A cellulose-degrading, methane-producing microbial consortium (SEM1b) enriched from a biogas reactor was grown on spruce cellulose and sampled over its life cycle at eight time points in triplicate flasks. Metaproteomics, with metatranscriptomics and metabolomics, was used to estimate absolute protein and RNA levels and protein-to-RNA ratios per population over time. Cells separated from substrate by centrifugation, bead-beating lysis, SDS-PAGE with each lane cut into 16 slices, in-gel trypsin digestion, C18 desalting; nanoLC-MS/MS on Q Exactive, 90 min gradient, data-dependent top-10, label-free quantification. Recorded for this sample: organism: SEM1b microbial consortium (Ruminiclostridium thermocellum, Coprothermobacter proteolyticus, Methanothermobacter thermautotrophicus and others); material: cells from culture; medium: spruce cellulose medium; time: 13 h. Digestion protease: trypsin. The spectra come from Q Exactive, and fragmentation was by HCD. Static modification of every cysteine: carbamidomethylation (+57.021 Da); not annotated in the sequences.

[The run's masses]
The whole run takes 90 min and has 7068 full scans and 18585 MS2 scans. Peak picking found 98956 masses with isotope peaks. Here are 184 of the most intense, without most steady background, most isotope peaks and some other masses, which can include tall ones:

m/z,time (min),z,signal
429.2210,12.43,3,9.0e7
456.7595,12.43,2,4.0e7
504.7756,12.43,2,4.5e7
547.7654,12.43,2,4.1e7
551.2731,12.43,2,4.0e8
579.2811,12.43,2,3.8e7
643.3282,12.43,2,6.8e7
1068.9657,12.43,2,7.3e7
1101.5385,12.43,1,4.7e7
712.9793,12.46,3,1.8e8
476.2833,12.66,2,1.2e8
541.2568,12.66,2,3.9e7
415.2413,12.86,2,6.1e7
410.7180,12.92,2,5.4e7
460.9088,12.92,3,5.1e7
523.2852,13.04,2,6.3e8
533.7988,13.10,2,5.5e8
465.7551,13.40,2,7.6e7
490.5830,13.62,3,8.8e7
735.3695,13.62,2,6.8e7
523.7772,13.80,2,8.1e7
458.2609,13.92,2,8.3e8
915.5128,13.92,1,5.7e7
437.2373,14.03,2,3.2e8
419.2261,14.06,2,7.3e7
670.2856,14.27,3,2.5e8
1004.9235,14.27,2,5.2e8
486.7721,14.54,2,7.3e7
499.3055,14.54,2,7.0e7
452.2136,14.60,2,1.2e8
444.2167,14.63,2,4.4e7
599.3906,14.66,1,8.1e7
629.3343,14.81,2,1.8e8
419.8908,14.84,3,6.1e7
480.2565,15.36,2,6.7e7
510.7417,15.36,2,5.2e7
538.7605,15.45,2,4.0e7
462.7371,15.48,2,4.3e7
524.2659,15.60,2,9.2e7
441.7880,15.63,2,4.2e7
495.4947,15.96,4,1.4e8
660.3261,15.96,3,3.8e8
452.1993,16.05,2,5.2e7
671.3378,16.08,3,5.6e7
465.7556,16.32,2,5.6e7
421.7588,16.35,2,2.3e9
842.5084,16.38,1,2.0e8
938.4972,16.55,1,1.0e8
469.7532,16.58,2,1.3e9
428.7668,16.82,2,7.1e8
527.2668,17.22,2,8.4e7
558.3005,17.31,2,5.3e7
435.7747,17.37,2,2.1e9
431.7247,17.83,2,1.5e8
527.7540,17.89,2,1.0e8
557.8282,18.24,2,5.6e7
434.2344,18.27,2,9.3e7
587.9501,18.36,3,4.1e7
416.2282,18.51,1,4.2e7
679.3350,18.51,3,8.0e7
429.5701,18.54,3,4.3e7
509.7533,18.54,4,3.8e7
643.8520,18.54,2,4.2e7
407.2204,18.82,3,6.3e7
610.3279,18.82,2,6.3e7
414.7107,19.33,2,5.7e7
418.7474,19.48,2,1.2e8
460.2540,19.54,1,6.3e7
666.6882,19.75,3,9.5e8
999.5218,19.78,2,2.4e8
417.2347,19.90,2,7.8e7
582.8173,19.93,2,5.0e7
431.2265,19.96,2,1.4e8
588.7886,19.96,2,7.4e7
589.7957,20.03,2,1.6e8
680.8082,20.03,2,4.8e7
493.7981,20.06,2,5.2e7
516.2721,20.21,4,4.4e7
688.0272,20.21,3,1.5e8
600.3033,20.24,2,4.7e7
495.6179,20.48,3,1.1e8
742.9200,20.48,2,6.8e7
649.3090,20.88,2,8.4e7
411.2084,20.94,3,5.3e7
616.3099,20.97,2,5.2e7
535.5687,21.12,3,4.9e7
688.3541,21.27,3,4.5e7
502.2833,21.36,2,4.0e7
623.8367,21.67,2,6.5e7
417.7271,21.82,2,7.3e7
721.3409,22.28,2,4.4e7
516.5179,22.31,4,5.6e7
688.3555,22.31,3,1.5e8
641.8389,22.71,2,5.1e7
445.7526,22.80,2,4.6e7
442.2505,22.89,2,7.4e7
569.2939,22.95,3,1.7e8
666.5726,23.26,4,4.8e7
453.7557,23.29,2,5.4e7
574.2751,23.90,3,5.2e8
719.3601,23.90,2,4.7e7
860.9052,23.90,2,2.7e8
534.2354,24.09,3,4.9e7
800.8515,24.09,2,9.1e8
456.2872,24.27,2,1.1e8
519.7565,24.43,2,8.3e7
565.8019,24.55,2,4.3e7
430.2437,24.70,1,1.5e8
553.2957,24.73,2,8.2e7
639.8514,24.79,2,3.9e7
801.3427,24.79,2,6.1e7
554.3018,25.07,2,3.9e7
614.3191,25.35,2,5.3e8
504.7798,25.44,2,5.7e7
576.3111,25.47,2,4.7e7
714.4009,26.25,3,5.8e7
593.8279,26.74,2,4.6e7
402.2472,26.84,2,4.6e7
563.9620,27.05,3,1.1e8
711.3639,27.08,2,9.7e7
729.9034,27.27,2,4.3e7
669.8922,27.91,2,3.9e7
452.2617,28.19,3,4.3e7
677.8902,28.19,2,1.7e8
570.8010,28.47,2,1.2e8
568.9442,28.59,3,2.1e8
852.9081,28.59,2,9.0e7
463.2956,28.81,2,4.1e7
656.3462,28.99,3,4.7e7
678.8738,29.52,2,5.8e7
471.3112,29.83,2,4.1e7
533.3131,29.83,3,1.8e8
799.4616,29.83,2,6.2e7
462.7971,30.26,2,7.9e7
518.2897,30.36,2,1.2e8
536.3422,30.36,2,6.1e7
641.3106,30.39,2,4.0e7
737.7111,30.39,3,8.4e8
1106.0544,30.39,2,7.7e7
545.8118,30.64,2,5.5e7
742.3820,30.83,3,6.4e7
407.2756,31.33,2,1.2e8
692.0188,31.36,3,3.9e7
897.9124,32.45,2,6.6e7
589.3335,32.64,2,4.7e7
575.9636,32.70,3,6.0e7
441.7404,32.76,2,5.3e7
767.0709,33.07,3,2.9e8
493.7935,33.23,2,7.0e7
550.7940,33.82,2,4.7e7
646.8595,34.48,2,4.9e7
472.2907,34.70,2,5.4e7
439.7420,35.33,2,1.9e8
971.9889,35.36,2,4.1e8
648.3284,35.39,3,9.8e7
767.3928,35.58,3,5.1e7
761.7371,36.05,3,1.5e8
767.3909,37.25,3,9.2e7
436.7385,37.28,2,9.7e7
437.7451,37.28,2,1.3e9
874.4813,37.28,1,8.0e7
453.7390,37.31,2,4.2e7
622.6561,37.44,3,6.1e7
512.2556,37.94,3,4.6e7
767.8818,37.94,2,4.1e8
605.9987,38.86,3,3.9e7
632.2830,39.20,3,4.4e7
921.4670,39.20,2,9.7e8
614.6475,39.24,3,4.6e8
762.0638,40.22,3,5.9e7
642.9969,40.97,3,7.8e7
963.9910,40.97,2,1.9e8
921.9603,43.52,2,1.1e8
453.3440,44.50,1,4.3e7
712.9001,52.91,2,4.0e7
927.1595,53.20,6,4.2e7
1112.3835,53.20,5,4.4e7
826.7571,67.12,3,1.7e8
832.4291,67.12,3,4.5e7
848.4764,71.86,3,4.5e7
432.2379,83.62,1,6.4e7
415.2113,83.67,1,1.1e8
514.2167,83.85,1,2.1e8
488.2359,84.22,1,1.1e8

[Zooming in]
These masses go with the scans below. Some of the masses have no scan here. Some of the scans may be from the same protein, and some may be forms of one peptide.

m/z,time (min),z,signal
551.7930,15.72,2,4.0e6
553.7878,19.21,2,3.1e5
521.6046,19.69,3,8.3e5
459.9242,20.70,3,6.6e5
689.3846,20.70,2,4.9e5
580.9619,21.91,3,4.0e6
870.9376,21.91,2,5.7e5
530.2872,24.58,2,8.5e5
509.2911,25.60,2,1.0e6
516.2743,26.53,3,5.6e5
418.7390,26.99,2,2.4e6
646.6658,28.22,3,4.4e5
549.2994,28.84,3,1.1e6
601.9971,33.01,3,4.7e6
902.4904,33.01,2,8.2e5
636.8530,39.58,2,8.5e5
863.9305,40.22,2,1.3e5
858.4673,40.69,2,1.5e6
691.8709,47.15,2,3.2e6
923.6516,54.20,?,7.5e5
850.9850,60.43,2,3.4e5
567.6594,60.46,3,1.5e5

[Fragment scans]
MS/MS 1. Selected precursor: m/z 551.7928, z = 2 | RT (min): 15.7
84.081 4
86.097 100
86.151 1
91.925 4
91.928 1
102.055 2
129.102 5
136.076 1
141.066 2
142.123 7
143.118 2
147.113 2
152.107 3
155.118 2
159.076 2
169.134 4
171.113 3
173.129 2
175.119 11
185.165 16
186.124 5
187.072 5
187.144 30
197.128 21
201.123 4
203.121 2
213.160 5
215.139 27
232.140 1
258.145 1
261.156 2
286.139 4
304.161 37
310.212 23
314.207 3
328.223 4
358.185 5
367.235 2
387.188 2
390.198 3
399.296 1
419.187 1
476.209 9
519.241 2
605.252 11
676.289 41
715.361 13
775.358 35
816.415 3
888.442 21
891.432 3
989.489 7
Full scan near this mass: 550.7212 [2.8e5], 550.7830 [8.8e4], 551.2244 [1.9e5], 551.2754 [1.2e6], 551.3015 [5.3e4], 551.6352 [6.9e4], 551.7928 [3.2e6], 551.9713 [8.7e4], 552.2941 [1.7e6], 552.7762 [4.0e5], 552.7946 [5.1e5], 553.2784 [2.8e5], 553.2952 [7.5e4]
Match: ITIVAEGDER
ID confidence: confident
Other candidates: none found
Protein: Acetolactate synthase small subunit (ilvH, F4LUH6, Tepidanaerobacter acetatoxydans)
Ions assigned: 86.097 is L/I immonium, 676.289 is y(6), 304.161 is y(2), 775.358 is y(7), 187.144 is a(2), 215.139 is b(2), 310.212 is b(3)-H2O, 888.442 is y(8), 197.128 is b(2)-H2O, 185.165 is int IV-CO, 175.119 is y(1), 605.252 is y(5), 476.209 is y(4), 989.489 is y(9), 213.160 is int IV, 187.072 is int EG, 328.223 is b(3), 171.113 is int VA, 314.207 is int TIV, 159.076 is int EG-CO, 143.118 is int VA-CO, 102.055 is E immonium, 419.187 is y(3)

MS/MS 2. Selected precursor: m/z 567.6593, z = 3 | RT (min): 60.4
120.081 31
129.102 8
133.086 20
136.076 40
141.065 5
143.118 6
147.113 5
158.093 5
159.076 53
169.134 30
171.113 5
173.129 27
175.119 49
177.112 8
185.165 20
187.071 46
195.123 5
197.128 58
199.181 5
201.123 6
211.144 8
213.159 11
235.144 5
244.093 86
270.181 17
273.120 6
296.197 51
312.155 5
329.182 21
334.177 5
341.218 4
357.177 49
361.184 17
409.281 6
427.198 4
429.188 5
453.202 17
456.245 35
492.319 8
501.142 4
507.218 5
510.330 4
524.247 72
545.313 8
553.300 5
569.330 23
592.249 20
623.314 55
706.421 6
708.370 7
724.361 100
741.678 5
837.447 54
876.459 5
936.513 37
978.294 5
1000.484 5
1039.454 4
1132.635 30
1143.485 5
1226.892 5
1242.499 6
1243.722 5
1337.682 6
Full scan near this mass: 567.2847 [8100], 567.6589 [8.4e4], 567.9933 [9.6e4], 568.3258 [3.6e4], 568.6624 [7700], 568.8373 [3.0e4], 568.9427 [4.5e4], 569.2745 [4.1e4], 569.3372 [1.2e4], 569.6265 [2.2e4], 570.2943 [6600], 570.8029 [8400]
Match: DAGLVIPVVITVYADR
ID confidence: confident
Other candidates: none found
Protein: Large ribosomal subunit protein uL11 (rplK, A3DIZ0, Acetivibrio thermocellus)
Ions assigned: 724.361 is y(6), 244.093 is b(3), 524.247 is y(4), 197.128 is int PV, 623.314 is y(5), 837.447 is y(7), 159.076 is a(2), 296.197 is int PVV, 175.119 is y(1), 357.177 is b(4), 187.071 is b(2), 136.076 is Y immonium, 936.513 is y(8), 456.245 is b(5), 169.134 is int PV-CO, 1132.635 is y(10), 173.129 is int TV-CO, 569.330 is b(6), 329.182 is a(4), 185.165 is int LV-CO, 270.181 is int GLV, 361.184 is y(3), 213.159 is int LV, 211.144 is int IP, 273.120 is y(2)-NH3, 143.118 is int GL-CO, 409.281 is int VIPV, 201.123 is int TV, 334.177 is int VYA, 507.218 is y(4)-NH3, 171.113 is int GL, 158.093 is y(1)-NH3, 510.330 is int PVVIT, 341.218 is int AGLV

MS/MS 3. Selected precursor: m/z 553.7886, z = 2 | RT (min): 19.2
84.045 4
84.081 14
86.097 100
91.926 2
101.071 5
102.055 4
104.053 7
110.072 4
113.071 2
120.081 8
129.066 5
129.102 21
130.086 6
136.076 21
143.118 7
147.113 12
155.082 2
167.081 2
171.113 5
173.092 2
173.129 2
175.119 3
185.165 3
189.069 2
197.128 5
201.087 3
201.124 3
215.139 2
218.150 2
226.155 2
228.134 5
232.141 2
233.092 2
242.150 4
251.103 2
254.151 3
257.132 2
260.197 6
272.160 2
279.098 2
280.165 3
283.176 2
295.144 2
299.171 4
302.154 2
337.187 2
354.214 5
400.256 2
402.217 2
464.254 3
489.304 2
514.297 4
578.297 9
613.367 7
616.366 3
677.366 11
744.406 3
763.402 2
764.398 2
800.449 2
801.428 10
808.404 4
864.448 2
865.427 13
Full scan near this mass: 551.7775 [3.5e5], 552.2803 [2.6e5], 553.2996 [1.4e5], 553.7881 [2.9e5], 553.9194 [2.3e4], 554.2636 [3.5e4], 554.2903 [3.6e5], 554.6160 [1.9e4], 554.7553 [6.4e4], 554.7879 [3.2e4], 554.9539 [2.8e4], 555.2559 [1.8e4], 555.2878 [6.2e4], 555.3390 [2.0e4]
Match: AGLGMVNGM[+15.9949]LK
ID confidence: confident
Other candidates: none found
Protein: Uracil phosphoribosyltransferase (upp, F4LR97, Tepidanaerobacter acetatoxydans)
Ions assigned: 86.097 is L/I immonium, 129.102 is y(1)-H2O, 84.081 is K-NH3 immonium, 865.427 is y(8), 147.113 is y(1), 677.366 is y(6), 801.428 is y(8)-CH4SO, 578.297 is y(5), 143.118 is int GL-CO, 104.053 is M immonium, 613.367 is y(6)-CH4SO, 130.086 is y(1)-NH3, 260.197 is y(2), 129.066 is b(2), 228.134 is int GLG, 171.113 is int GL, 101.071 is a(2), 242.150 is b(3), 514.297 is y(5)-CH4SO, 808.404 is y(7), 299.171 is b(4), 464.254 is y(4), 744.406 is y(7)-CH4SO, 400.256 is y(4)-CH4SO, 189.069 is int GM, 302.154 is int LGM

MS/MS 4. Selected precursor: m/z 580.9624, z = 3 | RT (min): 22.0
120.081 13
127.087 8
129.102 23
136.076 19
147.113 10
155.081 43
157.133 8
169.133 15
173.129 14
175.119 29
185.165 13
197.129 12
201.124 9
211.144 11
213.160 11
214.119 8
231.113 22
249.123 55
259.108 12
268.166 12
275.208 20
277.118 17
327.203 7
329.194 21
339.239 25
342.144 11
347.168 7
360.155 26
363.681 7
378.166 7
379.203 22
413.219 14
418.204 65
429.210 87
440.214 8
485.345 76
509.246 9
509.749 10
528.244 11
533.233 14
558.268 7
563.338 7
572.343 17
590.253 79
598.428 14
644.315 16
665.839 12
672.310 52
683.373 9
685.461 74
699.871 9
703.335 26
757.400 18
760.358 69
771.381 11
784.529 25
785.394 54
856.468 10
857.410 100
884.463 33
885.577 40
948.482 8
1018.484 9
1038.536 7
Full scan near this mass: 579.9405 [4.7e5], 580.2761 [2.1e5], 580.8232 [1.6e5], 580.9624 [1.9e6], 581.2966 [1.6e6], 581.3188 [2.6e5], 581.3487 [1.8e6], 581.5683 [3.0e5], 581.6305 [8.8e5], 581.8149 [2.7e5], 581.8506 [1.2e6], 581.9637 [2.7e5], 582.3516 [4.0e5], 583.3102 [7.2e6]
Match: LNSHGYIVPGLGDAGDR
ID confidence: confident
Other candidates: none found
Protein: Uracil phosphoribosyltransferase (upp, F4LR97, Tepidanaerobacter acetatoxydans)
Ions assigned: 857.410 is y(9), 429.210 is y(9)^2, 590.253 is y(6), 760.358 is y(8), 418.204 is y(4), 785.394 is b(7), 672.310 is b(6), 155.081 is int PG, 884.463 is b(8), 175.119 is y(1), 703.335 is y(7), 136.076 is Y immonium, 757.400 is a(7), 644.315 is a(6), 169.133 is int VP-CO, 533.233 is y(5), 185.165 is int IV-CO, 197.129 is int VP, 268.166 is int PGL, 213.160 is int IV, 856.468 is a(8), 509.246 is b(5), 440.214 is int PGLGD, 127.087 is int PG-CO, 347.168 is y(3), 1038.536 is b(10)

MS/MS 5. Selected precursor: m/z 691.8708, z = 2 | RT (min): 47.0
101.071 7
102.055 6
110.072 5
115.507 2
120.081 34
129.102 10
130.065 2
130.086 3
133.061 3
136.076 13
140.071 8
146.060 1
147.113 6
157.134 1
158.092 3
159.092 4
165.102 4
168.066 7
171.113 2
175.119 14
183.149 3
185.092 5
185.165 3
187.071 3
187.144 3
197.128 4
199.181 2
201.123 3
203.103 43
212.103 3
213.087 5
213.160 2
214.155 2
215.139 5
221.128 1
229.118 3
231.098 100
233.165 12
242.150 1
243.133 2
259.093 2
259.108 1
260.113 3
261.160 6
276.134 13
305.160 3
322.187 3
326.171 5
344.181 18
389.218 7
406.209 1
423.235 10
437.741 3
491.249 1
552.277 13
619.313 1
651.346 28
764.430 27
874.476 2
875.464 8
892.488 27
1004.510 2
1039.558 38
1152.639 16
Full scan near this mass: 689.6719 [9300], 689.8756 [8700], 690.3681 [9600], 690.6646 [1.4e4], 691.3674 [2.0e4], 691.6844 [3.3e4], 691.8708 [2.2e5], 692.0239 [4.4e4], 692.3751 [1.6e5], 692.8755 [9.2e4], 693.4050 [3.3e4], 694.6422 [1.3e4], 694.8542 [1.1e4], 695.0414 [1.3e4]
Match: unidentified

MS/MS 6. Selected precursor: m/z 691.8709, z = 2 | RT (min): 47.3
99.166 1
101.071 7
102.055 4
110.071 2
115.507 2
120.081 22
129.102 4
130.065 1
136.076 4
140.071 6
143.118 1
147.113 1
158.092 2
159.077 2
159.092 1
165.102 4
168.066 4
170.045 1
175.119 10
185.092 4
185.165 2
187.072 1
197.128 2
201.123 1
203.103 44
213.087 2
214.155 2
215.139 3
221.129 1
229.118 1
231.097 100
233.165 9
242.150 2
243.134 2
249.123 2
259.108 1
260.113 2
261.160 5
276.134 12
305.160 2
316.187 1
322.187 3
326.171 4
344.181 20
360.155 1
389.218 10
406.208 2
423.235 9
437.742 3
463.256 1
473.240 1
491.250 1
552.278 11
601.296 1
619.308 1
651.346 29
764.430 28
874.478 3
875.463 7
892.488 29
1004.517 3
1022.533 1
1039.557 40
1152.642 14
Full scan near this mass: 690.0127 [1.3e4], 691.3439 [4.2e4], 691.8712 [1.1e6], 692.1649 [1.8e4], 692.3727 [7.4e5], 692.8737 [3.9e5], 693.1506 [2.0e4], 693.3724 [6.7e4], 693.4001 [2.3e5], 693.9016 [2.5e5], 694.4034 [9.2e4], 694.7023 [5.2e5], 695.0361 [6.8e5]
Match: none found

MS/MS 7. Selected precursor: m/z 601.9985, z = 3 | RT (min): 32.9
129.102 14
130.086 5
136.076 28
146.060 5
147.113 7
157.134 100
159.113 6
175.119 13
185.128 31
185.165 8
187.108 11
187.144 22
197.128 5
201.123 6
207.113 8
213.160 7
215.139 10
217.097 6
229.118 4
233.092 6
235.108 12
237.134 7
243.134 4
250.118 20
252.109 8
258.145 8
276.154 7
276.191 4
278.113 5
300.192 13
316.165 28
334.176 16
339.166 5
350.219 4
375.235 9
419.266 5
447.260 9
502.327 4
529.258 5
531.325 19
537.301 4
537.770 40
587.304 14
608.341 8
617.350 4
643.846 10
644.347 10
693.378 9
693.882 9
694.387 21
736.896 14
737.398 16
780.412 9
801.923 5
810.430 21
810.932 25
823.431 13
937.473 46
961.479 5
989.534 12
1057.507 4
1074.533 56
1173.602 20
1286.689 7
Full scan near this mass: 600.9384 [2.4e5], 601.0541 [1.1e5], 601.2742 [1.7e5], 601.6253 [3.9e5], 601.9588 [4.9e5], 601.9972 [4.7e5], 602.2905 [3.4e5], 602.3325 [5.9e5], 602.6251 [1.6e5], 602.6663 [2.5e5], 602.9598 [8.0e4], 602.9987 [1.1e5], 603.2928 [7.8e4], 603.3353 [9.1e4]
Match: AIFSVLVHNEYGVVTR
ID confidence: confident
Other candidates: none found
Protein: Acetolactate synthase small subunit (ilvH, F4LUH6, Tepidanaerobacter acetatoxydans)
Ions assigned: 157.134 is a(2), 1074.533 is y(9), 937.473 is y(8), 537.770 is y(9)^2, 185.128 is b(2), 136.076 is Y immonium, 316.165 is int FSV-H2O, 810.932 is y(14)^2+i, 810.430 is y(14)^2, 694.387 is y(6), 1173.602 is y(10), 531.325 is y(5), 334.176 is int FSV, 737.398 is y(13)^2+i, 736.896 is y(13)^2, 587.304 is y(10)^2, 300.192 is int SVL, 175.119 is y(1), 823.431 is y(7), 235.108 is int FS, 187.108 is int SV, 644.347 is y(11)^2+i, 643.846 is y(11)^2, 375.235 is y(3), 447.260 is int IFSV, 693.882 is y(12)^2+i, 693.378 is y(12)^2, 207.113 is int FS-CO, 185.165 is int VL-CO, 252.109 is int HN, 1286.689 is y(11), 237.134 is int VH, 213.160 is int VL, 201.123 is int VT, 159.113 is int SV-CO, 217.097 is int FS-H2O, 801.923 is y(14)-NH3^2, 529.258 is y(9)-NH3^2, 1057.507 is y(9)-NH3, 350.219 is int LVH

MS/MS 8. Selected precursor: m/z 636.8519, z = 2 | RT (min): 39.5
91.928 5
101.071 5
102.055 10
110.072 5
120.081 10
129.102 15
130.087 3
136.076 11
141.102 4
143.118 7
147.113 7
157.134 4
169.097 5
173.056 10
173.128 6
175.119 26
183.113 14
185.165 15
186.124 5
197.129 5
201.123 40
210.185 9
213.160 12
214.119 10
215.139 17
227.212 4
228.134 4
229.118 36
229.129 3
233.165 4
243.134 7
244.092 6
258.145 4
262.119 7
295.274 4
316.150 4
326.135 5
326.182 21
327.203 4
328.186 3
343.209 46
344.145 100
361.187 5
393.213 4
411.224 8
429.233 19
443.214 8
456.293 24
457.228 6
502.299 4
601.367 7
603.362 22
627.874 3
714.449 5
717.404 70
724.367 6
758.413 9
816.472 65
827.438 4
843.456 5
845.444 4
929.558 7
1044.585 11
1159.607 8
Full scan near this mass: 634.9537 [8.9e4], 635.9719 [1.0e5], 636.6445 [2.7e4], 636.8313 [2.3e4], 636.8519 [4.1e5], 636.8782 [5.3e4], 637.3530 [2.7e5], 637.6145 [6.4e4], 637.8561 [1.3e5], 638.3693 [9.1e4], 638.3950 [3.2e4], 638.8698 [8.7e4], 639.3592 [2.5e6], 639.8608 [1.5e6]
Match: LDDIVNFIPAR
ID confidence: confident
Other candidates: none found
Protein: Cobalamin biosynthesis protein CobD (cobD, A3DK66, Acetivibrio thermocellus)
Ions assigned: 344.145 is b(3), 717.404 is y(6), 816.472 is y(7), 343.209 is y(3), 201.123 is a(2), 229.118 is b(2), 175.119 is y(1), 456.293 is y(4), 603.362 is y(5), 326.182 is y(3)-NH3, 429.233 is a(4), 185.165 is int IV-CO, 213.160 is int IV, 1044.585 is y(9), 214.119 is int VN, 120.081 is F immonium, 443.214 is int DDIV, 1159.607 is y(10), 262.119 is int NF, 929.558 is y(8), 457.228 is b(4), 361.187 is int VNF, 169.097 is int PA, 186.124 is int VN-CO, 326.135 is b(3)-H2O, 327.203 is int IVN, 316.150 is a(3), 141.102 is int PA-CO, 328.186 is int DIV, 229.129 is y(2)-NH3

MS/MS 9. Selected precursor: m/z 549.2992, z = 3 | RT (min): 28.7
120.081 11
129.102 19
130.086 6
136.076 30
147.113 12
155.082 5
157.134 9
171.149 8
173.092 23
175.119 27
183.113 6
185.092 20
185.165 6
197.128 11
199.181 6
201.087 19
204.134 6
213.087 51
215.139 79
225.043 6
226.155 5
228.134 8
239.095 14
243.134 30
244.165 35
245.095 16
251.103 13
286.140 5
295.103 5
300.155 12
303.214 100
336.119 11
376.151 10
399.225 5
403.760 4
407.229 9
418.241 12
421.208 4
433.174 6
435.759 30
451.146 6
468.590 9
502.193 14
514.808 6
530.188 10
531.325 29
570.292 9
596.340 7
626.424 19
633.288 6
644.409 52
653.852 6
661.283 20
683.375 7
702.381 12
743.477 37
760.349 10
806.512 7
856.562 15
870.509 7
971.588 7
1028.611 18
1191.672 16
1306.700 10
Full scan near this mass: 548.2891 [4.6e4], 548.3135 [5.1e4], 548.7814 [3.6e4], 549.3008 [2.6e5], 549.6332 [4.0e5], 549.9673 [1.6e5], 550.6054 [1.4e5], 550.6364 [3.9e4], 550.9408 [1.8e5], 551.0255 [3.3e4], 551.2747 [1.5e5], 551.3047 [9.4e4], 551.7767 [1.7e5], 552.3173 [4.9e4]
Match: LEPDYGDIVIIDKR
ID confidence: confident
Other candidates: none found
Protein: Signal peptidase I (Cthe_2079, A3DH57, Acetivibrio thermocellus)
Ions assigned: 303.214 is y(2), 215.139 is a(2), 644.409 is y(5), 213.087 is int PD, 743.477 is y(6), 136.076 is Y immonium, 243.134 is b(2), 531.325 is y(4), 175.119 is y(1), 661.283 is int PDYGDI, 185.092 is int PD-CO, 1028.611 is y(9), 1191.672 is y(10), 856.562 is y(7), 702.381 is y(12)^2, 418.241 is y(3), 336.119 is int DYG, 1306.700 is y(11), 376.151 is int PDY, 468.590 is y(12)^3, 971.588 is y(8), 596.340 is y(10)^2, 514.808 is y(9)^2, 433.174 is int PDYG, 451.146 is int DYGD, 653.852 is y(11)^2, 286.140 is int GDI

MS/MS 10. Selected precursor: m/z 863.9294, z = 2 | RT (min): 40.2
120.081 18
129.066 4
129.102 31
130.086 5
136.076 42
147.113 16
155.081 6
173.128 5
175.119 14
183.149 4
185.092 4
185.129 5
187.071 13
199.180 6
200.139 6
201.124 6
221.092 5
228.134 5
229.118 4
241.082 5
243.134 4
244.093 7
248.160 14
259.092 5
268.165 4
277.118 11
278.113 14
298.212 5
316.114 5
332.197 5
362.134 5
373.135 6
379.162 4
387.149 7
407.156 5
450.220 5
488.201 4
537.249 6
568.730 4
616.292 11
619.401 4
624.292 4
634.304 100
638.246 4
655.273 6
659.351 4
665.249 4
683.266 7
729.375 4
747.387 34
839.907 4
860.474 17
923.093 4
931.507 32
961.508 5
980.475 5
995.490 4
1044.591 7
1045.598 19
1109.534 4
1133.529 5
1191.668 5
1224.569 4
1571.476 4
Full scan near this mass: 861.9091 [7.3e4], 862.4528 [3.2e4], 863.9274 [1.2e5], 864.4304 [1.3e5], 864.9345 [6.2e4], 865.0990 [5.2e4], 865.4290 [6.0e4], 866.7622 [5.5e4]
Match: YGGEEFIAILPSSDTK
ID confidence: confident
Other candidates: none found
Protein: Diguanylate cyclase with GAF sensor (Cthe_2189, A3DHG2, Acetivibrio thermocellus)
Ions assigned: 634.304 is y(6), 136.076 is Y immonium, 747.387 is y(7), 931.507 is y(9), 129.102 is y(1)-H2O, 120.081 is F immonium, 860.474 is y(8), 147.113 is y(1), 248.160 is y(2), 278.113 is b(3), 187.071 is int GE, 277.118 is int EF, 616.292 is y(6)-H2O, 244.093 is int GGE, 1044.591 is y(10), 387.149 is int PSSD, 683.266 is b(6), 655.273 is a(6), 373.135 is int GGEE, 537.249 is y(5), 259.092 is int EE, 316.114 is int GEE, 130.086 is y(1)-NH3, 1191.668 is y(11), 185.129 is int IA, 221.092 is b(2), 407.156 is b(4), 980.475 is b(9), 298.212 is int IAI, 332.197 is int FIA, 450.220 is y(4), 241.082 is int EE-H2O, 729.375 is y(7)-H2O, 488.201 is int PSSDT, 379.162 is a(4), 185.092 is int PS

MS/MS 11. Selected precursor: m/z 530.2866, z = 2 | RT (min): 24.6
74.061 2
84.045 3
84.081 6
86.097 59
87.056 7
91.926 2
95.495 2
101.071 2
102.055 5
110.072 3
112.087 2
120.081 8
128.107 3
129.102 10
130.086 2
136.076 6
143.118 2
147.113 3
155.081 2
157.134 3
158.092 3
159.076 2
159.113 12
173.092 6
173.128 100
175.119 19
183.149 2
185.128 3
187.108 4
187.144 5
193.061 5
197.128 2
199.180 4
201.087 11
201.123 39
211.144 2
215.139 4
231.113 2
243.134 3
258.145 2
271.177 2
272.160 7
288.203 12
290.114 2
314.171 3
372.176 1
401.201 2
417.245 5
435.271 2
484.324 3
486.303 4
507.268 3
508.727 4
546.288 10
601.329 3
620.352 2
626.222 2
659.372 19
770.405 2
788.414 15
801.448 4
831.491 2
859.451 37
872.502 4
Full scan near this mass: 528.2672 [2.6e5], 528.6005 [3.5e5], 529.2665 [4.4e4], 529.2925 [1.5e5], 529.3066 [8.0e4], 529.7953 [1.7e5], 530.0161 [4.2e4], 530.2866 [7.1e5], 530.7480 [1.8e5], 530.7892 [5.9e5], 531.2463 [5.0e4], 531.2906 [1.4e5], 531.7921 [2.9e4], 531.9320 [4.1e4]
Match: SLAELEEIR
ID confidence: confident
Other candidates: none found
Protein: Ferredoxin (Cthe_0340, A3DC99, Acetivibrio thermocellus)
Ions assigned: 173.128 is a(2), 86.097 is L/I immonium, 201.123 is b(2), 859.451 is y(7), 659.372 is y(5), 175.119 is y(1), 788.414 is y(6), 288.203 is y(2), 201.087 is int AE, 546.288 is y(4), 272.160 is b(3), 173.092 is int AE-CO, 417.245 is y(3), 102.055 is E immonium, 215.139 is int EL-CO, 84.045 is E-H2O immonium, 158.092 is y(1)-NH3, 243.134 is int EL, 185.128 is int LA, 314.171 is int LAE, 157.134 is int LA-CO, 770.405 is y(6)-H2O, 401.201 is b(4), 112.087 is R-NH3 immonium, 271.177 is y(2)-NH3, 372.176 is int ELE

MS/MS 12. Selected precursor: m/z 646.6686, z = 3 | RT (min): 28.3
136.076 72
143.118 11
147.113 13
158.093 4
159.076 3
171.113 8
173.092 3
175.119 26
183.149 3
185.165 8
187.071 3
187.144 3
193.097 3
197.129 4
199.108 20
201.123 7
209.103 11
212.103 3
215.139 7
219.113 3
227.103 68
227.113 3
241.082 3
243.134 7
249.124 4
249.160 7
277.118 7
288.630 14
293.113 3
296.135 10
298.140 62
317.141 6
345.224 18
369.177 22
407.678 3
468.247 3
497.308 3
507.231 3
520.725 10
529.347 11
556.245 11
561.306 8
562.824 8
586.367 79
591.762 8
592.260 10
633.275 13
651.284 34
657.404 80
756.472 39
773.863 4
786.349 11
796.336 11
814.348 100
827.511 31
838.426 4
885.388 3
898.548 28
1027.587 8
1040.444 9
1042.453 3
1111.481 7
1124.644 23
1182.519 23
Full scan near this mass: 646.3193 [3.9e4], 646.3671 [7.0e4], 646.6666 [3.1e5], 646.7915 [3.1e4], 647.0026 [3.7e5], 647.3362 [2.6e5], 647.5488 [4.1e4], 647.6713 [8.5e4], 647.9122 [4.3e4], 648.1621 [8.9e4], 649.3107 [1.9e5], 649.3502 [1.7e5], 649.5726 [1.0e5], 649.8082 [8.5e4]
Match: HASPNSGYPEAAVAGALGIR
ID confidence: confident
Other candidates: none found
Protein: Cobalamin biosynthesis protein CobD (cobD, A3DK66, Acetivibrio thermocellus)
Ions assigned: 814.348 is b(8), 657.404 is y(7), 586.367 is y(6), 136.076 is Y immonium, 227.103 is int PE, 298.140 is int PEA, 756.472 is y(8), 651.284 is b(7), 827.511 is y(9), 898.548 is y(10), 175.119 is y(1), 1182.519 is b(12), 1124.644 is y(12), 369.177 is int PEAA, 199.108 is int PE-CO, 345.224 is y(3), 288.630 is b(6)-H2O^2, 633.275 is b(7)-H2O, 209.103 is b(2), 796.336 is b(8)-H2O, 786.349 is a(8), 143.118 is int AV-CO, 556.245 is b(11)^2, 529.347 is y(5), 520.725 is b(10)^2, 296.135 is b(3), 592.260 is b(12)^2+i, 1040.444 is b(10), 562.824 is y(12)^2, 171.113 is int AV, 1027.587 is y(11), 591.762 is b(12)^2, 1111.481 is b(11), 317.141 is b(7)-H2O^2, 158.093 is y(1)-NH3, 212.103 is int PN, 507.231 is b(5), 159.076 is int AS, 407.678 is b(8)^2, 468.247 is int PEAAV

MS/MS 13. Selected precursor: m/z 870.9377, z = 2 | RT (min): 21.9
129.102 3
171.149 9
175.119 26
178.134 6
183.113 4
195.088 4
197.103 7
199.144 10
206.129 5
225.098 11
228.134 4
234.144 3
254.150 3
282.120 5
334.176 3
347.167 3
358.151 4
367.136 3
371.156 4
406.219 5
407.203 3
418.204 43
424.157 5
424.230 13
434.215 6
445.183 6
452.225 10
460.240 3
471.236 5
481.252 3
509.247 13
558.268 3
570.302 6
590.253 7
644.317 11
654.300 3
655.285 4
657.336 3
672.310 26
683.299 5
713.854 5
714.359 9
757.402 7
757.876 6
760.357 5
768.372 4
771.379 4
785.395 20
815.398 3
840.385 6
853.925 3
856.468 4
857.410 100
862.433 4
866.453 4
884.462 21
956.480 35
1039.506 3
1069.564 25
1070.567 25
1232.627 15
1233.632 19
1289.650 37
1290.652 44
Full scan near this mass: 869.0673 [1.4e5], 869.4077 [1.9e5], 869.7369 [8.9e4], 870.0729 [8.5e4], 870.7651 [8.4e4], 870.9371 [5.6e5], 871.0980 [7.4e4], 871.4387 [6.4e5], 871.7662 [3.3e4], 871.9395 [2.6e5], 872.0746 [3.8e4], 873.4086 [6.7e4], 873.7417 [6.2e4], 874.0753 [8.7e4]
The same neutral mass as scan 4, at another charge and at about the same time. The peaks in common include that scan's b(7), b(8), y(1), y(3), y(4), y(6), y(8) and y(9).
Match: LNSHGYIVPGLGDAGDR
ID confidence: confident
Other candidates: none found
Protein: Uracil phosphoribosyltransferase (upp, F4LR97, Tepidanaerobacter acetatoxydans)
Ions assigned: 857.410 is y(9), 1290.652 is y(13)+i, 418.204 is y(4), 1289.650 is y(13), 956.480 is y(10), 175.119 is y(1), 672.310 is b(6), 1070.567 is y(11)+i, 1069.564 is y(11), 884.462 is b(8), 785.395 is b(7), 1233.632 is y(12)+i, 1232.627 is y(12), 509.247 is b(5), 424.230 is a(4), 644.317 is a(6), 225.098 is int SH, 452.225 is b(4), 757.402 is a(7), 197.103 is int SH-CO, 590.253 is y(6), 445.183 is int SHGY, 840.385 is y(9)-NH3, 434.215 is b(4)-H2O, 760.357 is y(8), 471.236 is int HGYI, 713.854 is y(14)^2, 282.120 is int SHG, 195.088 is int HG, 228.134 is b(2), 768.372 is b(7)-NH3, 655.285 is b(6)-NH3, 358.151 is int HGY, 856.468 is a(8), 866.453 is b(8)-H2O, 654.300 is b(6)-H2O, 481.252 is a(5), 347.167 is y(3), 334.176 is int GYI, 254.150 is int VPG

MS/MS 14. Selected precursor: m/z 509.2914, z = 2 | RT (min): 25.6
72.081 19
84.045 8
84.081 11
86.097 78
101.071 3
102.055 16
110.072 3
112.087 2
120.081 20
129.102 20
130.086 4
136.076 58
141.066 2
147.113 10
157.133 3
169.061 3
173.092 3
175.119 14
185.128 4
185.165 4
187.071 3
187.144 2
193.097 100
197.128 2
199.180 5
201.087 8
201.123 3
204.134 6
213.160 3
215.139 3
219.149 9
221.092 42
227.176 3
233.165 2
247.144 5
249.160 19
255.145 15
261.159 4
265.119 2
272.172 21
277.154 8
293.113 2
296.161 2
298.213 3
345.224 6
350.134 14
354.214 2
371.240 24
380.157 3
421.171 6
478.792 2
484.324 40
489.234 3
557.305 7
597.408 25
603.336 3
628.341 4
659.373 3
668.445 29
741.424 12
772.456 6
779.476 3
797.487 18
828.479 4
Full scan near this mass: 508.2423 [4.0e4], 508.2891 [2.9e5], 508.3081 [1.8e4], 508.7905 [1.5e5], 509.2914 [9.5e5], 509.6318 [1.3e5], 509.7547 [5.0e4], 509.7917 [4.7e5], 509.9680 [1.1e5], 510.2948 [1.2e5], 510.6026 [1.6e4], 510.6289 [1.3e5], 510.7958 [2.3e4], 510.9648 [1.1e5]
Match: LYLTHKDK
ID confidence: leaning
Other candidates: none found
Protein: CRISPR-associated protein Cas5h (SAMN05660923_01406, A0A1H2XCA2, Tepidimicrobium xylanilyticum), if the peptide is right
Ions assigned: 86.097 is L/I immonium, 136.076 is Y immonium, 129.102 is y(1)-H2O, 249.160 is a(2), 255.145 is y(4)-H2O^2, 741.424 is y(6), 84.081 is K-NH3 immonium, 147.113 is y(1), 277.154 is b(2), 628.341 is b(5), 130.086 is y(1)-NH3, 110.072 is H immonium

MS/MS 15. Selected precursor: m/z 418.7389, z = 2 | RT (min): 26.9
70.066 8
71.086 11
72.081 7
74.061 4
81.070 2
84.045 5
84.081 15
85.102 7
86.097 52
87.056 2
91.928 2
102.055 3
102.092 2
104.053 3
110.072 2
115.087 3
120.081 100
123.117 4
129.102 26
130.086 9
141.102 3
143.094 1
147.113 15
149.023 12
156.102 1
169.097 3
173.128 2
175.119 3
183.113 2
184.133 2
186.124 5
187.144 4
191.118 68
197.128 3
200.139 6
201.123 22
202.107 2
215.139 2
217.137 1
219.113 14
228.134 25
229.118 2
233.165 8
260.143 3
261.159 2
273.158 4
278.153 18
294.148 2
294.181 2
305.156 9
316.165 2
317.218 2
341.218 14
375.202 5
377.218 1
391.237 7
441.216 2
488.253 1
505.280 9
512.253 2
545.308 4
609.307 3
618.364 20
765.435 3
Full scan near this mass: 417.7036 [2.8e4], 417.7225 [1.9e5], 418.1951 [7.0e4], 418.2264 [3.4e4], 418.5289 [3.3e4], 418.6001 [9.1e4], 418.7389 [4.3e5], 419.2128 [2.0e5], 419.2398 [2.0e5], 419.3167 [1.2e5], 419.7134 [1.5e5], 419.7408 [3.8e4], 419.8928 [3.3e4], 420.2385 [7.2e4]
Match: AFLNLMK
ID confidence: confident
Other candidates: none found
Protein: Acetolactate synthase small subunit (ilvH, F4LUH6, Tepidanaerobacter acetatoxydans)
Ions assigned: 120.081 is F immonium, 191.118 is a(2), 86.097 is L/I immonium, 129.102 is y(1)-H2O, 228.134 is int LN, 618.364 is y(5), 278.153 is y(2), 147.113 is y(1), 84.081 is K-NH3 immonium, 341.218 is int LNL, 219.113 is b(2), 505.280 is y(4), 130.086 is y(1)-NH3, 233.165 is int FL-CO, 391.237 is y(3), 200.139 is int LN-CO, 375.202 is int FLN, 104.053 is M immonium, 765.435 is y(6), 260.143 is y(2)-H2O, 261.159 is int FL, 87.056 is N immonium, 488.253 is y(4)-NH3

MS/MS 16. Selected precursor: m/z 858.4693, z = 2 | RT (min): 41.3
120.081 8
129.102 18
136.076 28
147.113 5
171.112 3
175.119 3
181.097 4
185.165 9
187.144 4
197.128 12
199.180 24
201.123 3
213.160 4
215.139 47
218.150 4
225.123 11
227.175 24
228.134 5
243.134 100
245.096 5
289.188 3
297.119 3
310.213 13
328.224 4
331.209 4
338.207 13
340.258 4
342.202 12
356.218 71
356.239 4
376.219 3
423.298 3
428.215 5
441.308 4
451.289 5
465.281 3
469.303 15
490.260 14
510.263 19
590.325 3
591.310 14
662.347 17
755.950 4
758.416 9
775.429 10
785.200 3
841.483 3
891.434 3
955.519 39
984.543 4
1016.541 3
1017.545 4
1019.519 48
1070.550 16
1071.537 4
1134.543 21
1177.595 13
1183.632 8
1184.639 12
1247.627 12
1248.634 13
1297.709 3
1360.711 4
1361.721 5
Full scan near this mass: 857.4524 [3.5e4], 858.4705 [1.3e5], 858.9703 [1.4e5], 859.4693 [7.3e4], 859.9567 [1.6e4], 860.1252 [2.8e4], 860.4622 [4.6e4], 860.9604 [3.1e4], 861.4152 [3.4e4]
Match: ELIILDPM[+15.9949]LATGGSAAK
ID confidence: confident
Other candidates: none found
Protein: Uracil phosphoribosyltransferase (upp, F4LR97, Tepidanaerobacter acetatoxydans)
Ions assigned: 243.134 is b(2), 356.218 is b(3), 1019.519 is y(11), 215.139 is a(2), 955.519 is y(11)-CH4SO, 227.175 is int LI, 199.180 is int LI-CO, 1134.543 is y(12), 510.263 is y(11)^2, 129.102 is y(1)-H2O, 662.347 is y(8), 1070.550 is y(12)-CH4SO, 469.303 is b(4), 490.260 is y(6), 591.310 is y(7), 1248.634 is y(13)+i, 338.207 is b(3)-H2O, 342.202 is int ILD, 1247.627 is y(13), 225.123 is b(2)-H2O, 775.429 is y(9), 1183.632 is y(13)-CH4SO, 147.113 is y(1), 245.096 is int PM[+15.9949], 451.289 is b(4)-H2O, 1361.721 is y(14)+i, 340.258 is int LII, 441.308 is a(4), 218.150 is y(2), 1360.711 is y(14), 328.224 is a(3), 201.123 is y(2)-NH3, 289.188 is y(3), 376.219 is y(4)

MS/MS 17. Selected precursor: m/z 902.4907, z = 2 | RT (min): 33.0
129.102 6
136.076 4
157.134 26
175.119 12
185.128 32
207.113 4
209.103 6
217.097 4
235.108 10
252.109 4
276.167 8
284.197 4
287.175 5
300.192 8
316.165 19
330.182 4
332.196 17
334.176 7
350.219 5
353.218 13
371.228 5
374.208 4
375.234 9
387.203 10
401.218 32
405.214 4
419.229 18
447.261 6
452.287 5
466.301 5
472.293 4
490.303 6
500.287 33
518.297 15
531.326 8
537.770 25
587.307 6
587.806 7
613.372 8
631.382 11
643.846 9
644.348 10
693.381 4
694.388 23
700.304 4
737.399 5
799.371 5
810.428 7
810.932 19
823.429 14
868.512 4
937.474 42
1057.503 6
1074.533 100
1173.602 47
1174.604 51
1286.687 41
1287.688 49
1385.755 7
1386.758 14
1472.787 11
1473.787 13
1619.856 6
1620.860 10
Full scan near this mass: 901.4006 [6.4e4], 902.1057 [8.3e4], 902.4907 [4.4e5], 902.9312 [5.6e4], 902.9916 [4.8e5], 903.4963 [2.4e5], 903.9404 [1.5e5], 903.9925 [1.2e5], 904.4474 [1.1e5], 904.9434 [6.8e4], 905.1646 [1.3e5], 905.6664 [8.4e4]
Same neutral mass as scan 7, in a different charge state and at about the same time. The peaks in common include that scan's y(9), y(9)^2, y(10), y(10)^2, y(11), y(11)^2, y(12)^2 and y(14)^2.
Match: AIFSVLVHNEYGVVTR
ID confidence: confident
Other candidates: none found
Protein: Acetolactate synthase small subunit (ilvH, F4LUH6, Tepidanaerobacter acetatoxydans)
Ions assigned: 1074.533 is y(9), 1174.604 is y(10)+i, 1287.688 is y(11)+i, 1173.602 is y(10), 937.474 is y(8), 1286.687 is y(11), 500.287 is b(5)-H2O, 185.128 is b(2), 401.218 is b(4)-H2O, 157.134 is a(2), 537.770 is y(9)^2, 694.388 is y(6), 316.165 is int FSV-H2O, 419.229 is b(4), 332.196 is b(3), 518.297 is b(5), 823.429 is y(7), 1473.787 is y(13)+i, 175.119 is y(1), 631.382 is b(6), 1472.787 is y(13), 1620.860 is y(14)+i, 235.108 is int FS, 644.348 is y(11)^2+i, 375.234 is y(3), 643.846 is y(11)^2, 276.167 is y(2), 531.326 is y(5), 613.372 is b(6)-H2O, 300.192 is int SVL, 1385.755 is y(12), 810.428 is y(14)^2, 587.806 is y(10)^2+i, 334.176 is int FSV, 447.261 is int IFSV, 490.303 is a(5), 1057.503 is y(9)-NH3, 587.307 is y(10)^2, 1619.856 is y(14), 350.219 is int LVH, 693.381 is y(12)^2, 217.097 is int FS-H2O, 136.076 is Y immonium, 252.109 is int HN, 207.113 is int FS-CO

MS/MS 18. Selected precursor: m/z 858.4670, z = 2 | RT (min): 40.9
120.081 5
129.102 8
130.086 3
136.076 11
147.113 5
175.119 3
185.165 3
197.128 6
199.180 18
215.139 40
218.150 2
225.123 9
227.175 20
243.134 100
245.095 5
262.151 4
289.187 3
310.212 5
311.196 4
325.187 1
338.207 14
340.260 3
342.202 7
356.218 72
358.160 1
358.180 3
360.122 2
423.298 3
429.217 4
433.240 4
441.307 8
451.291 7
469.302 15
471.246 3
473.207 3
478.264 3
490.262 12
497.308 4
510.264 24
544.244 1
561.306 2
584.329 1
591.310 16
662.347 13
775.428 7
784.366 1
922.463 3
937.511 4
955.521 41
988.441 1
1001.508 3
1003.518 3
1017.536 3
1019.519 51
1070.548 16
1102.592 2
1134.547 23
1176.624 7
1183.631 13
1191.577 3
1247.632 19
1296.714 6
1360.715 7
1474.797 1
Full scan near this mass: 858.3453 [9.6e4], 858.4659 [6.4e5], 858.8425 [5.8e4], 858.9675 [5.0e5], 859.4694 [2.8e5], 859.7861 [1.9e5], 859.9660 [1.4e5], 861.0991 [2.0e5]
Same precursor as scan 16 and at about the same time. Recurring here: scan 16's y(7), y(8), y(9), y(11), y(11)^2, y(12), y(13) and y(14).
Match: ELIILDPM[+15.9949]LATGGSAAK
ID confidence: confident
Other candidates: none found
Protein: Uracil phosphoribosyltransferase (upp, F4LR97, Tepidanaerobacter acetatoxydans)
Ions assigned: 243.134 is b(2), 356.218 is b(3), 1019.519 is y(11), 955.521 is y(11)-CH4SO, 215.139 is a(2), 510.264 is y(11)^2, 1134.547 is y(12), 227.175 is int LI, 1247.632 is y(13), 199.180 is int LI-CO, 1070.548 is y(12)-CH4SO, 591.310 is y(7), 469.302 is b(4), 338.207 is b(3)-H2O, 662.347 is y(8), 1183.631 is y(13)-CH4SO, 490.262 is y(6), 225.123 is b(2)-H2O, 441.307 is a(4), 129.102 is y(1)-H2O, 775.428 is y(9), 1360.715 is y(14), 342.202 is int ILD, 451.291 is b(4)-H2O, 1296.714 is y(14)-CH4SO, 147.113 is y(1), 245.095 is int PM[+15.9949], 433.240 is y(5), 429.217 is int PM[+15.9949]LA, 130.086 is y(1)-NH3, 340.260 is int LII, 473.207 is int LDPM[+15.9949], 1001.508 is y(11)-H2O, 922.463 is y(10), 289.187 is y(3), 358.180 is int PM[+15.9949]L, 478.264 is y(11)-CH4SO^2, 218.150 is y(2), 360.122 is int DPM[+15.9949]

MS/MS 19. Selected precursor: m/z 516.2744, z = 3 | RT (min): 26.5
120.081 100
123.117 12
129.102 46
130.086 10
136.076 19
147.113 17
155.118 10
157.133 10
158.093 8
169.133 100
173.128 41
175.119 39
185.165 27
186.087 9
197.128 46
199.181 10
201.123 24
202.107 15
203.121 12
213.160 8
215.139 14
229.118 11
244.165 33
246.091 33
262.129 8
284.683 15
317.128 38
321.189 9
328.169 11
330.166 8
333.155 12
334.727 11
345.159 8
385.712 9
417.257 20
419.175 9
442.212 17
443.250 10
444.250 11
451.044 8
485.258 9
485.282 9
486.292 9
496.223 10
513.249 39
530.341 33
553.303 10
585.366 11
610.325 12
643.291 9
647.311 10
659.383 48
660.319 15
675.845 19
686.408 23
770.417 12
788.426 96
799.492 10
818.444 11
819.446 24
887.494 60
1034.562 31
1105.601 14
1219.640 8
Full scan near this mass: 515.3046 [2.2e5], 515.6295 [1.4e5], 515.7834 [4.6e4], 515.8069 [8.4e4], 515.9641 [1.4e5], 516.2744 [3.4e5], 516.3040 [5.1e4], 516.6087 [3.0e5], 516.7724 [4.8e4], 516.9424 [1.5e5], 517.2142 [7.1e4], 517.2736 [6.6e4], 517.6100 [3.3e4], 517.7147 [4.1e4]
Match: PVMNAFVEELNKR
ID confidence: confident
Other candidates: none found
Protein: Ferredoxin (Cthe_0340, A3DC99, Acetivibrio thermocellus)
Ions assigned: 120.081 is F immonium, 169.133 is a(2), 788.426 is y(6), 887.494 is y(7), 659.383 is y(5), 197.128 is b(2), 513.249 is b(5), 175.119 is y(1), 317.128 is int MNA, 530.341 is y(4), 246.091 is int MN, 1034.562 is y(8), 201.123 is int VE-CO, 417.257 is y(3), 675.845 is y(11)^2, 442.212 is b(4), 660.319 is b(6), 1105.601 is y(9), 770.417 is y(6)-H2O, 610.325 is y(10)^2, 333.155 is int NAF, 328.169 is b(3), 229.118 is int VE, 444.250 is y(7)^2, 496.223 is b(5)-NH3, 553.303 is y(9)^2, 321.189 is y(5)-H2O^2, 186.087 is int NA, 385.712 is y(6)-H2O^2, 643.291 is b(6)-NH3, 485.258 is a(5), 158.093 is y(1)-NH3, 345.159 is int VMN, 1219.640 is y(10)

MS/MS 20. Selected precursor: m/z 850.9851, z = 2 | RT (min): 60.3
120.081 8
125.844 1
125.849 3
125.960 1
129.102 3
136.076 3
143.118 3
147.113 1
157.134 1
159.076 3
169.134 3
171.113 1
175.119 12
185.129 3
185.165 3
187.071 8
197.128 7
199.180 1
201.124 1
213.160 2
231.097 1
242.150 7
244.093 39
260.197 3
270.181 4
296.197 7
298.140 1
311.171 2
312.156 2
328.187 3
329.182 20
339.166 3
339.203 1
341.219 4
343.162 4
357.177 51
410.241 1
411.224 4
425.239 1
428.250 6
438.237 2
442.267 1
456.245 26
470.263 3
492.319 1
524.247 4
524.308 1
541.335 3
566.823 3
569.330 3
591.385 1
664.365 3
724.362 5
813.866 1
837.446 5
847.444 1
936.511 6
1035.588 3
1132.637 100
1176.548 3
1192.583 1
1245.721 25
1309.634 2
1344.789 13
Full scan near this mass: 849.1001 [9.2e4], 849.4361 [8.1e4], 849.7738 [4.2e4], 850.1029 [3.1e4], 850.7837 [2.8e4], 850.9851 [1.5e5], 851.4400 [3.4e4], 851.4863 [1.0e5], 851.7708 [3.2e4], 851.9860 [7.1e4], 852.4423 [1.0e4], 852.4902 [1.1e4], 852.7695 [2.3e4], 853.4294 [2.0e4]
The same neutral mass as scan 2, in a different charge state and at about the same time. Recurring here: scan 2's b(5), b(6), y(1), y(4), y(6), y(7), y(8) and y(10).
Match: DAGLVIPVVITVYADR
ID confidence: confident
Other candidates: none found
Protein: Large ribosomal subunit protein uL11 (rplK, A3DIZ0, Acetivibrio thermocellus)
Ions assigned: 1132.637 is y(10), 357.177 is b(4), 244.093 is b(3), 456.245 is b(5), 1245.721 is y(11), 329.182 is a(4), 1344.789 is y(12), 175.119 is y(1), 187.071 is b(2), 197.128 is int PV, 242.150 is int AGL, 296.197 is int PVV, 936.511 is y(8), 428.250 is a(5), 724.362 is y(6), 837.446 is y(7), 270.181 is int GLV, 341.219 is int AGLV, 524.247 is y(4), 569.330 is b(6), 339.166 is b(4)-H2O, 169.134 is int PV-CO, 185.165 is int LV-CO, 541.335 is a(6), 159.076 is a(2), 143.118 is int GL-CO, 566.823 is y(10)^2, 136.076 is Y immonium, 1035.588 is y(9), 213.160 is int LV, 438.237 is b(5)-H2O, 201.124 is int TV, 171.113 is int GL

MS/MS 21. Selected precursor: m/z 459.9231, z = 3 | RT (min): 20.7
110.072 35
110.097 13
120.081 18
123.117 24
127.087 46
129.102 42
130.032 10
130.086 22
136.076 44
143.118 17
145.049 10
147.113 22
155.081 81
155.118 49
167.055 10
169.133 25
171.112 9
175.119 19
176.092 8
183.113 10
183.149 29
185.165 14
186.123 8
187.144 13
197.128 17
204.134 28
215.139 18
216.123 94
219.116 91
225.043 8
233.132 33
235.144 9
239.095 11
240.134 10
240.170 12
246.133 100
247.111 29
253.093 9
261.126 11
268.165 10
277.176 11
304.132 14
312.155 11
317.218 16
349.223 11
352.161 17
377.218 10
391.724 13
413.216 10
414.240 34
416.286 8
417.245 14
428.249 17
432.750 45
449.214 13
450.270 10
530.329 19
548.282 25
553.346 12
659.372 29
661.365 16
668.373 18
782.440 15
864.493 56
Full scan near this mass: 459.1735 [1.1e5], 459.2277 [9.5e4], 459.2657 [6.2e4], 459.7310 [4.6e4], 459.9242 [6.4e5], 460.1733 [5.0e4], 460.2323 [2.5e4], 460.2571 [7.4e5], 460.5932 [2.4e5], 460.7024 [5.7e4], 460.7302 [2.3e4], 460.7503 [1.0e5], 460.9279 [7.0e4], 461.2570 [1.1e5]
Match: M[+15.9949]VGPIPVDHVIGK
ID confidence: confident
Other candidates: none found
Protein: Signal peptidase I (Cthe_2079, A3DH57, Acetivibrio thermocellus)
Ions assigned: 219.116 is a(2), 864.493 is y(8), 432.750 is y(8)^2, 129.102 is y(1)-H2O, 110.072 is H immonium, 247.111 is b(2), 204.134 is y(2), 548.282 is int PVDHV, 130.086 is y(1)-NH3, 147.113 is y(1), 668.373 is y(6), 352.161 is int VDH, 317.218 is y(3), 661.365 is int PVDHVI, 304.132 is b(3), 449.214 is int PVDH, 553.346 is y(5), 277.176 is y(5)^2, 312.155 is int PVD, 183.113 is b(2)-CH4SO, 240.134 is b(3)-CH4SO, 450.270 is b(5)-CH4SO, 268.165 is int GPI, 186.123 is y(2)-H2O, 416.286 is y(4)

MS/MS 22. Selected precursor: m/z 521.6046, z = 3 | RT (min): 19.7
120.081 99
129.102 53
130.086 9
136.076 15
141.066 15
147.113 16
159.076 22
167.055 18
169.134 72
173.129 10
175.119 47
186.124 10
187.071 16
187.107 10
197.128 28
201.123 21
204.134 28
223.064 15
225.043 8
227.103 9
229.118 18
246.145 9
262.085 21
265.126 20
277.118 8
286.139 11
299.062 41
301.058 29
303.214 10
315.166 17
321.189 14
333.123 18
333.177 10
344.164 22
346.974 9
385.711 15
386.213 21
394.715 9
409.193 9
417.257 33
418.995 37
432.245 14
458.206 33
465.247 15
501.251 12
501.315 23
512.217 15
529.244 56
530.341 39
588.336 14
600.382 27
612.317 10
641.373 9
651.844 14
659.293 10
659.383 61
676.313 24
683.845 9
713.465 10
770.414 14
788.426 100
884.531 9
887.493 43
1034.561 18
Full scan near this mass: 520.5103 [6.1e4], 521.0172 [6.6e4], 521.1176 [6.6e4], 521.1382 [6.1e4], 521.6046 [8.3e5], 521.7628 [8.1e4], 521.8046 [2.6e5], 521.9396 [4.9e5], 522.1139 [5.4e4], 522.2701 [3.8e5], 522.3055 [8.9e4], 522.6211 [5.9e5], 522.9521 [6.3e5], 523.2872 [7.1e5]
Compared with scan 19, the neutral mass is about 15.99 Da heavier. Recurring here: scan 19's b(2), y(1), y(3), y(4), y(5), y(6), y(7) and y(8). Shifted by that mass, divided by the ion's charge: that scan's b(3) to 344.164, b(4) to 458.206, b(5) to 529.244, b(6) to 676.313, y(11)^2 to 683.845.
Match: PVM[+15.9949]NAFVEELNKR
ID confidence: confident
Other candidates: none found
Protein: Ferredoxin (Cthe_0340, A3DC99, Acetivibrio thermocellus)
Ions assigned: 788.426 is y(6), 120.081 is F immonium, 169.134 is a(2), 659.383 is y(5), 529.244 is b(5), 175.119 is y(1), 887.493 is y(7), 530.341 is y(4), 417.257 is y(3), 458.206 is b(4), 197.128 is b(2), 676.313 is b(6), 344.164 is b(3), 262.085 is int M[+15.9949]N, 201.123 is int VE-CO, 333.123 is int M[+15.9949]NA, 229.118 is int VE, 1034.561 is y(8), 512.217 is b(5)-NH3, 465.247 is b(5)-CH4SO, 385.711 is y(6)-H2O^2, 770.414 is y(6)-H2O, 321.189 is y(5)-H2O^2, 651.844 is y(11)-CH4SO^2, 501.251 is a(5), 612.317 is b(6)-CH4SO, 303.214 is y(2), 683.845 is y(11)^2, 641.373 is y(5)-H2O, 394.715 is y(6)^2

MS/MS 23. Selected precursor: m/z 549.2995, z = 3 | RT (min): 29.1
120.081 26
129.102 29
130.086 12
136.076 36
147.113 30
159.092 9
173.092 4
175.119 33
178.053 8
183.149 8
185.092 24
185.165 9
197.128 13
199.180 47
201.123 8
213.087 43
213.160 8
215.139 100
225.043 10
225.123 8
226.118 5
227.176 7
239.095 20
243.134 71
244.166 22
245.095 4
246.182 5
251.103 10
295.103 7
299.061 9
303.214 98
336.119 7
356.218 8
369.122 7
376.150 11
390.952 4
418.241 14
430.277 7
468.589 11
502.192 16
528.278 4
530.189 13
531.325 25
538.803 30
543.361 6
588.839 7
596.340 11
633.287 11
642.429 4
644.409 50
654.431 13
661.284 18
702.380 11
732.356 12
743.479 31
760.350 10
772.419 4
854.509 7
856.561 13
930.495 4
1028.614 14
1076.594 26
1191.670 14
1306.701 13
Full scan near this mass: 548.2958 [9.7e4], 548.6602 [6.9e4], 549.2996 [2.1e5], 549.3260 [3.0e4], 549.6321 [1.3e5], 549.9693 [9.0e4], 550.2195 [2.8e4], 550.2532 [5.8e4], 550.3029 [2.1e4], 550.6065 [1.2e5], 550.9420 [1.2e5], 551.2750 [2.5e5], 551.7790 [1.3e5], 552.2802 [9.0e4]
Same precursor as scan 9 and at about the same time. The peaks in common include scan 9's y(6), y(7), y(9), y(10), y(10)^2, y(11), y(12)^2 and y(12)^3.
Match: LEPDYGDIVIIDKR
ID confidence: confident
Other candidates: none found
Protein: Signal peptidase I (Cthe_2079, A3DH57, Acetivibrio thermocellus)
Ions assigned: 215.139 is a(2), 303.214 is y(2), 243.134 is b(2), 644.409 is y(5), 199.180 is int II-CO, 213.087 is int PD, 136.076 is Y immonium, 175.119 is y(1), 743.479 is y(6), 531.325 is y(4), 185.092 is int PD-CO, 661.284 is int PDYGDI, 1191.670 is y(10), 418.241 is y(3), 1028.614 is y(9), 1306.701 is y(11), 856.561 is y(7), 702.380 is y(12)^2, 468.589 is y(12)^3, 376.150 is int PDY, 596.340 is y(10)^2, 185.165 is int IV-CO, 213.160 is int IV, 225.123 is b(2)-H2O, 227.176 is int II, 336.119 is int DYG

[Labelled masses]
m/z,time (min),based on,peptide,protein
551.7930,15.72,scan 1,ITIVAEGDER,ilvH
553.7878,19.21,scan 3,AGLGMVNGM[+15.9949]LK,upp
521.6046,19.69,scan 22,PVM[+15.9949]NAFVEELNKR,Ferredoxin (A3DC99)
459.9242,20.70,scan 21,M[+15.9949]VGPIPVDHVIGK,Signal peptidase I (A3DH57)
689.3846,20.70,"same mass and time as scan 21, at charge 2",M[+15.9949]VGPIPVDHVIGK,Signal peptidase I (A3DH57)
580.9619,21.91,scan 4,LNSHGYIVPGLGDAGDR,upp
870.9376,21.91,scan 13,LNSHGYIVPGLGDAGDR,upp
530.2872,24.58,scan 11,SLAELEEIR,Ferredoxin (A3DC99)
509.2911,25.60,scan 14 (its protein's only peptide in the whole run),LYLTHKDK (uncertain),"CRISPR-associated protein Cas5h (A0A1H2XCA2), if the peptide is right (rests on one peptide)"
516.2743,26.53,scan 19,PVMNAFVEELNKR,Ferredoxin (A3DC99)
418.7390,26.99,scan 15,AFLNLMK,ilvH
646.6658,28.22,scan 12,HASPNSGYPEAAVAGALGIR,cobD
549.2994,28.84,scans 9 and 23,LEPDYGDIVIIDKR,Signal peptidase I (A3DH57)
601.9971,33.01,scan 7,AIFSVLVHNEYGVVTR,ilvH
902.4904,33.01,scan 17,AIFSVLVHNEYGVVTR,ilvH
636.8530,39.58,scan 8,LDDIVNFIPAR,cobD
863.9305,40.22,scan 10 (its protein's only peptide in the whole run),YGGEEFIAILPSSDTK,Diguanylate cyclase with GAF sensor (A3DHG2) (rests on one peptide)
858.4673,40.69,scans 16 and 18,ELIILDPM[+15.9949]LATGGSAAK,upp
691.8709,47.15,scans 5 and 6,unassigned,-
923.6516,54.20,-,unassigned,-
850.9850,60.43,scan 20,DAGLVIPVVITVYADR,rplK
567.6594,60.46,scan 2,DAGLVIPVVITVYADR,rplK

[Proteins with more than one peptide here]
- Scans 1, 7, 15 and 17: 3 peptides of Acetolactate synthase small subunit (ilvH, F4LUH6, Tepidanaerobacter acetatoxydans). These scans cover residues 4-19, 47-56 and 134-140 of its 178 residues.
- Scans 3, 4, 13, 16 and 18: 3 peptides of Uracil phosphoribosyltransferase (upp, F4LR97, Tepidanaerobacter acetatoxydans). These scans cover residues 80-90, 126-142 and 188-204 of its 209 residues.
- Scans 8 and 12: 2 peptides of Cobalamin biosynthesis protein CobD (cobD, A3DK66, Acetivibrio thermocellus). These scans cover residues 229-239 and 270-289 of its 351 residues.
- Scans 9, 21 and 23: 2 peptides of Signal peptidase I (Cthe_2079, A3DH57, Acetivibrio thermocellus). These scans cover residues 60-73 and 171-183 of its 188 residues.
- Scans 11, 19 and 22: 2 peptides of Ferredoxin (Cthe_0340, A3DC99, Acetivibrio thermocellus). These scans cover residues 3-11 and 44-56 of its 122 residues.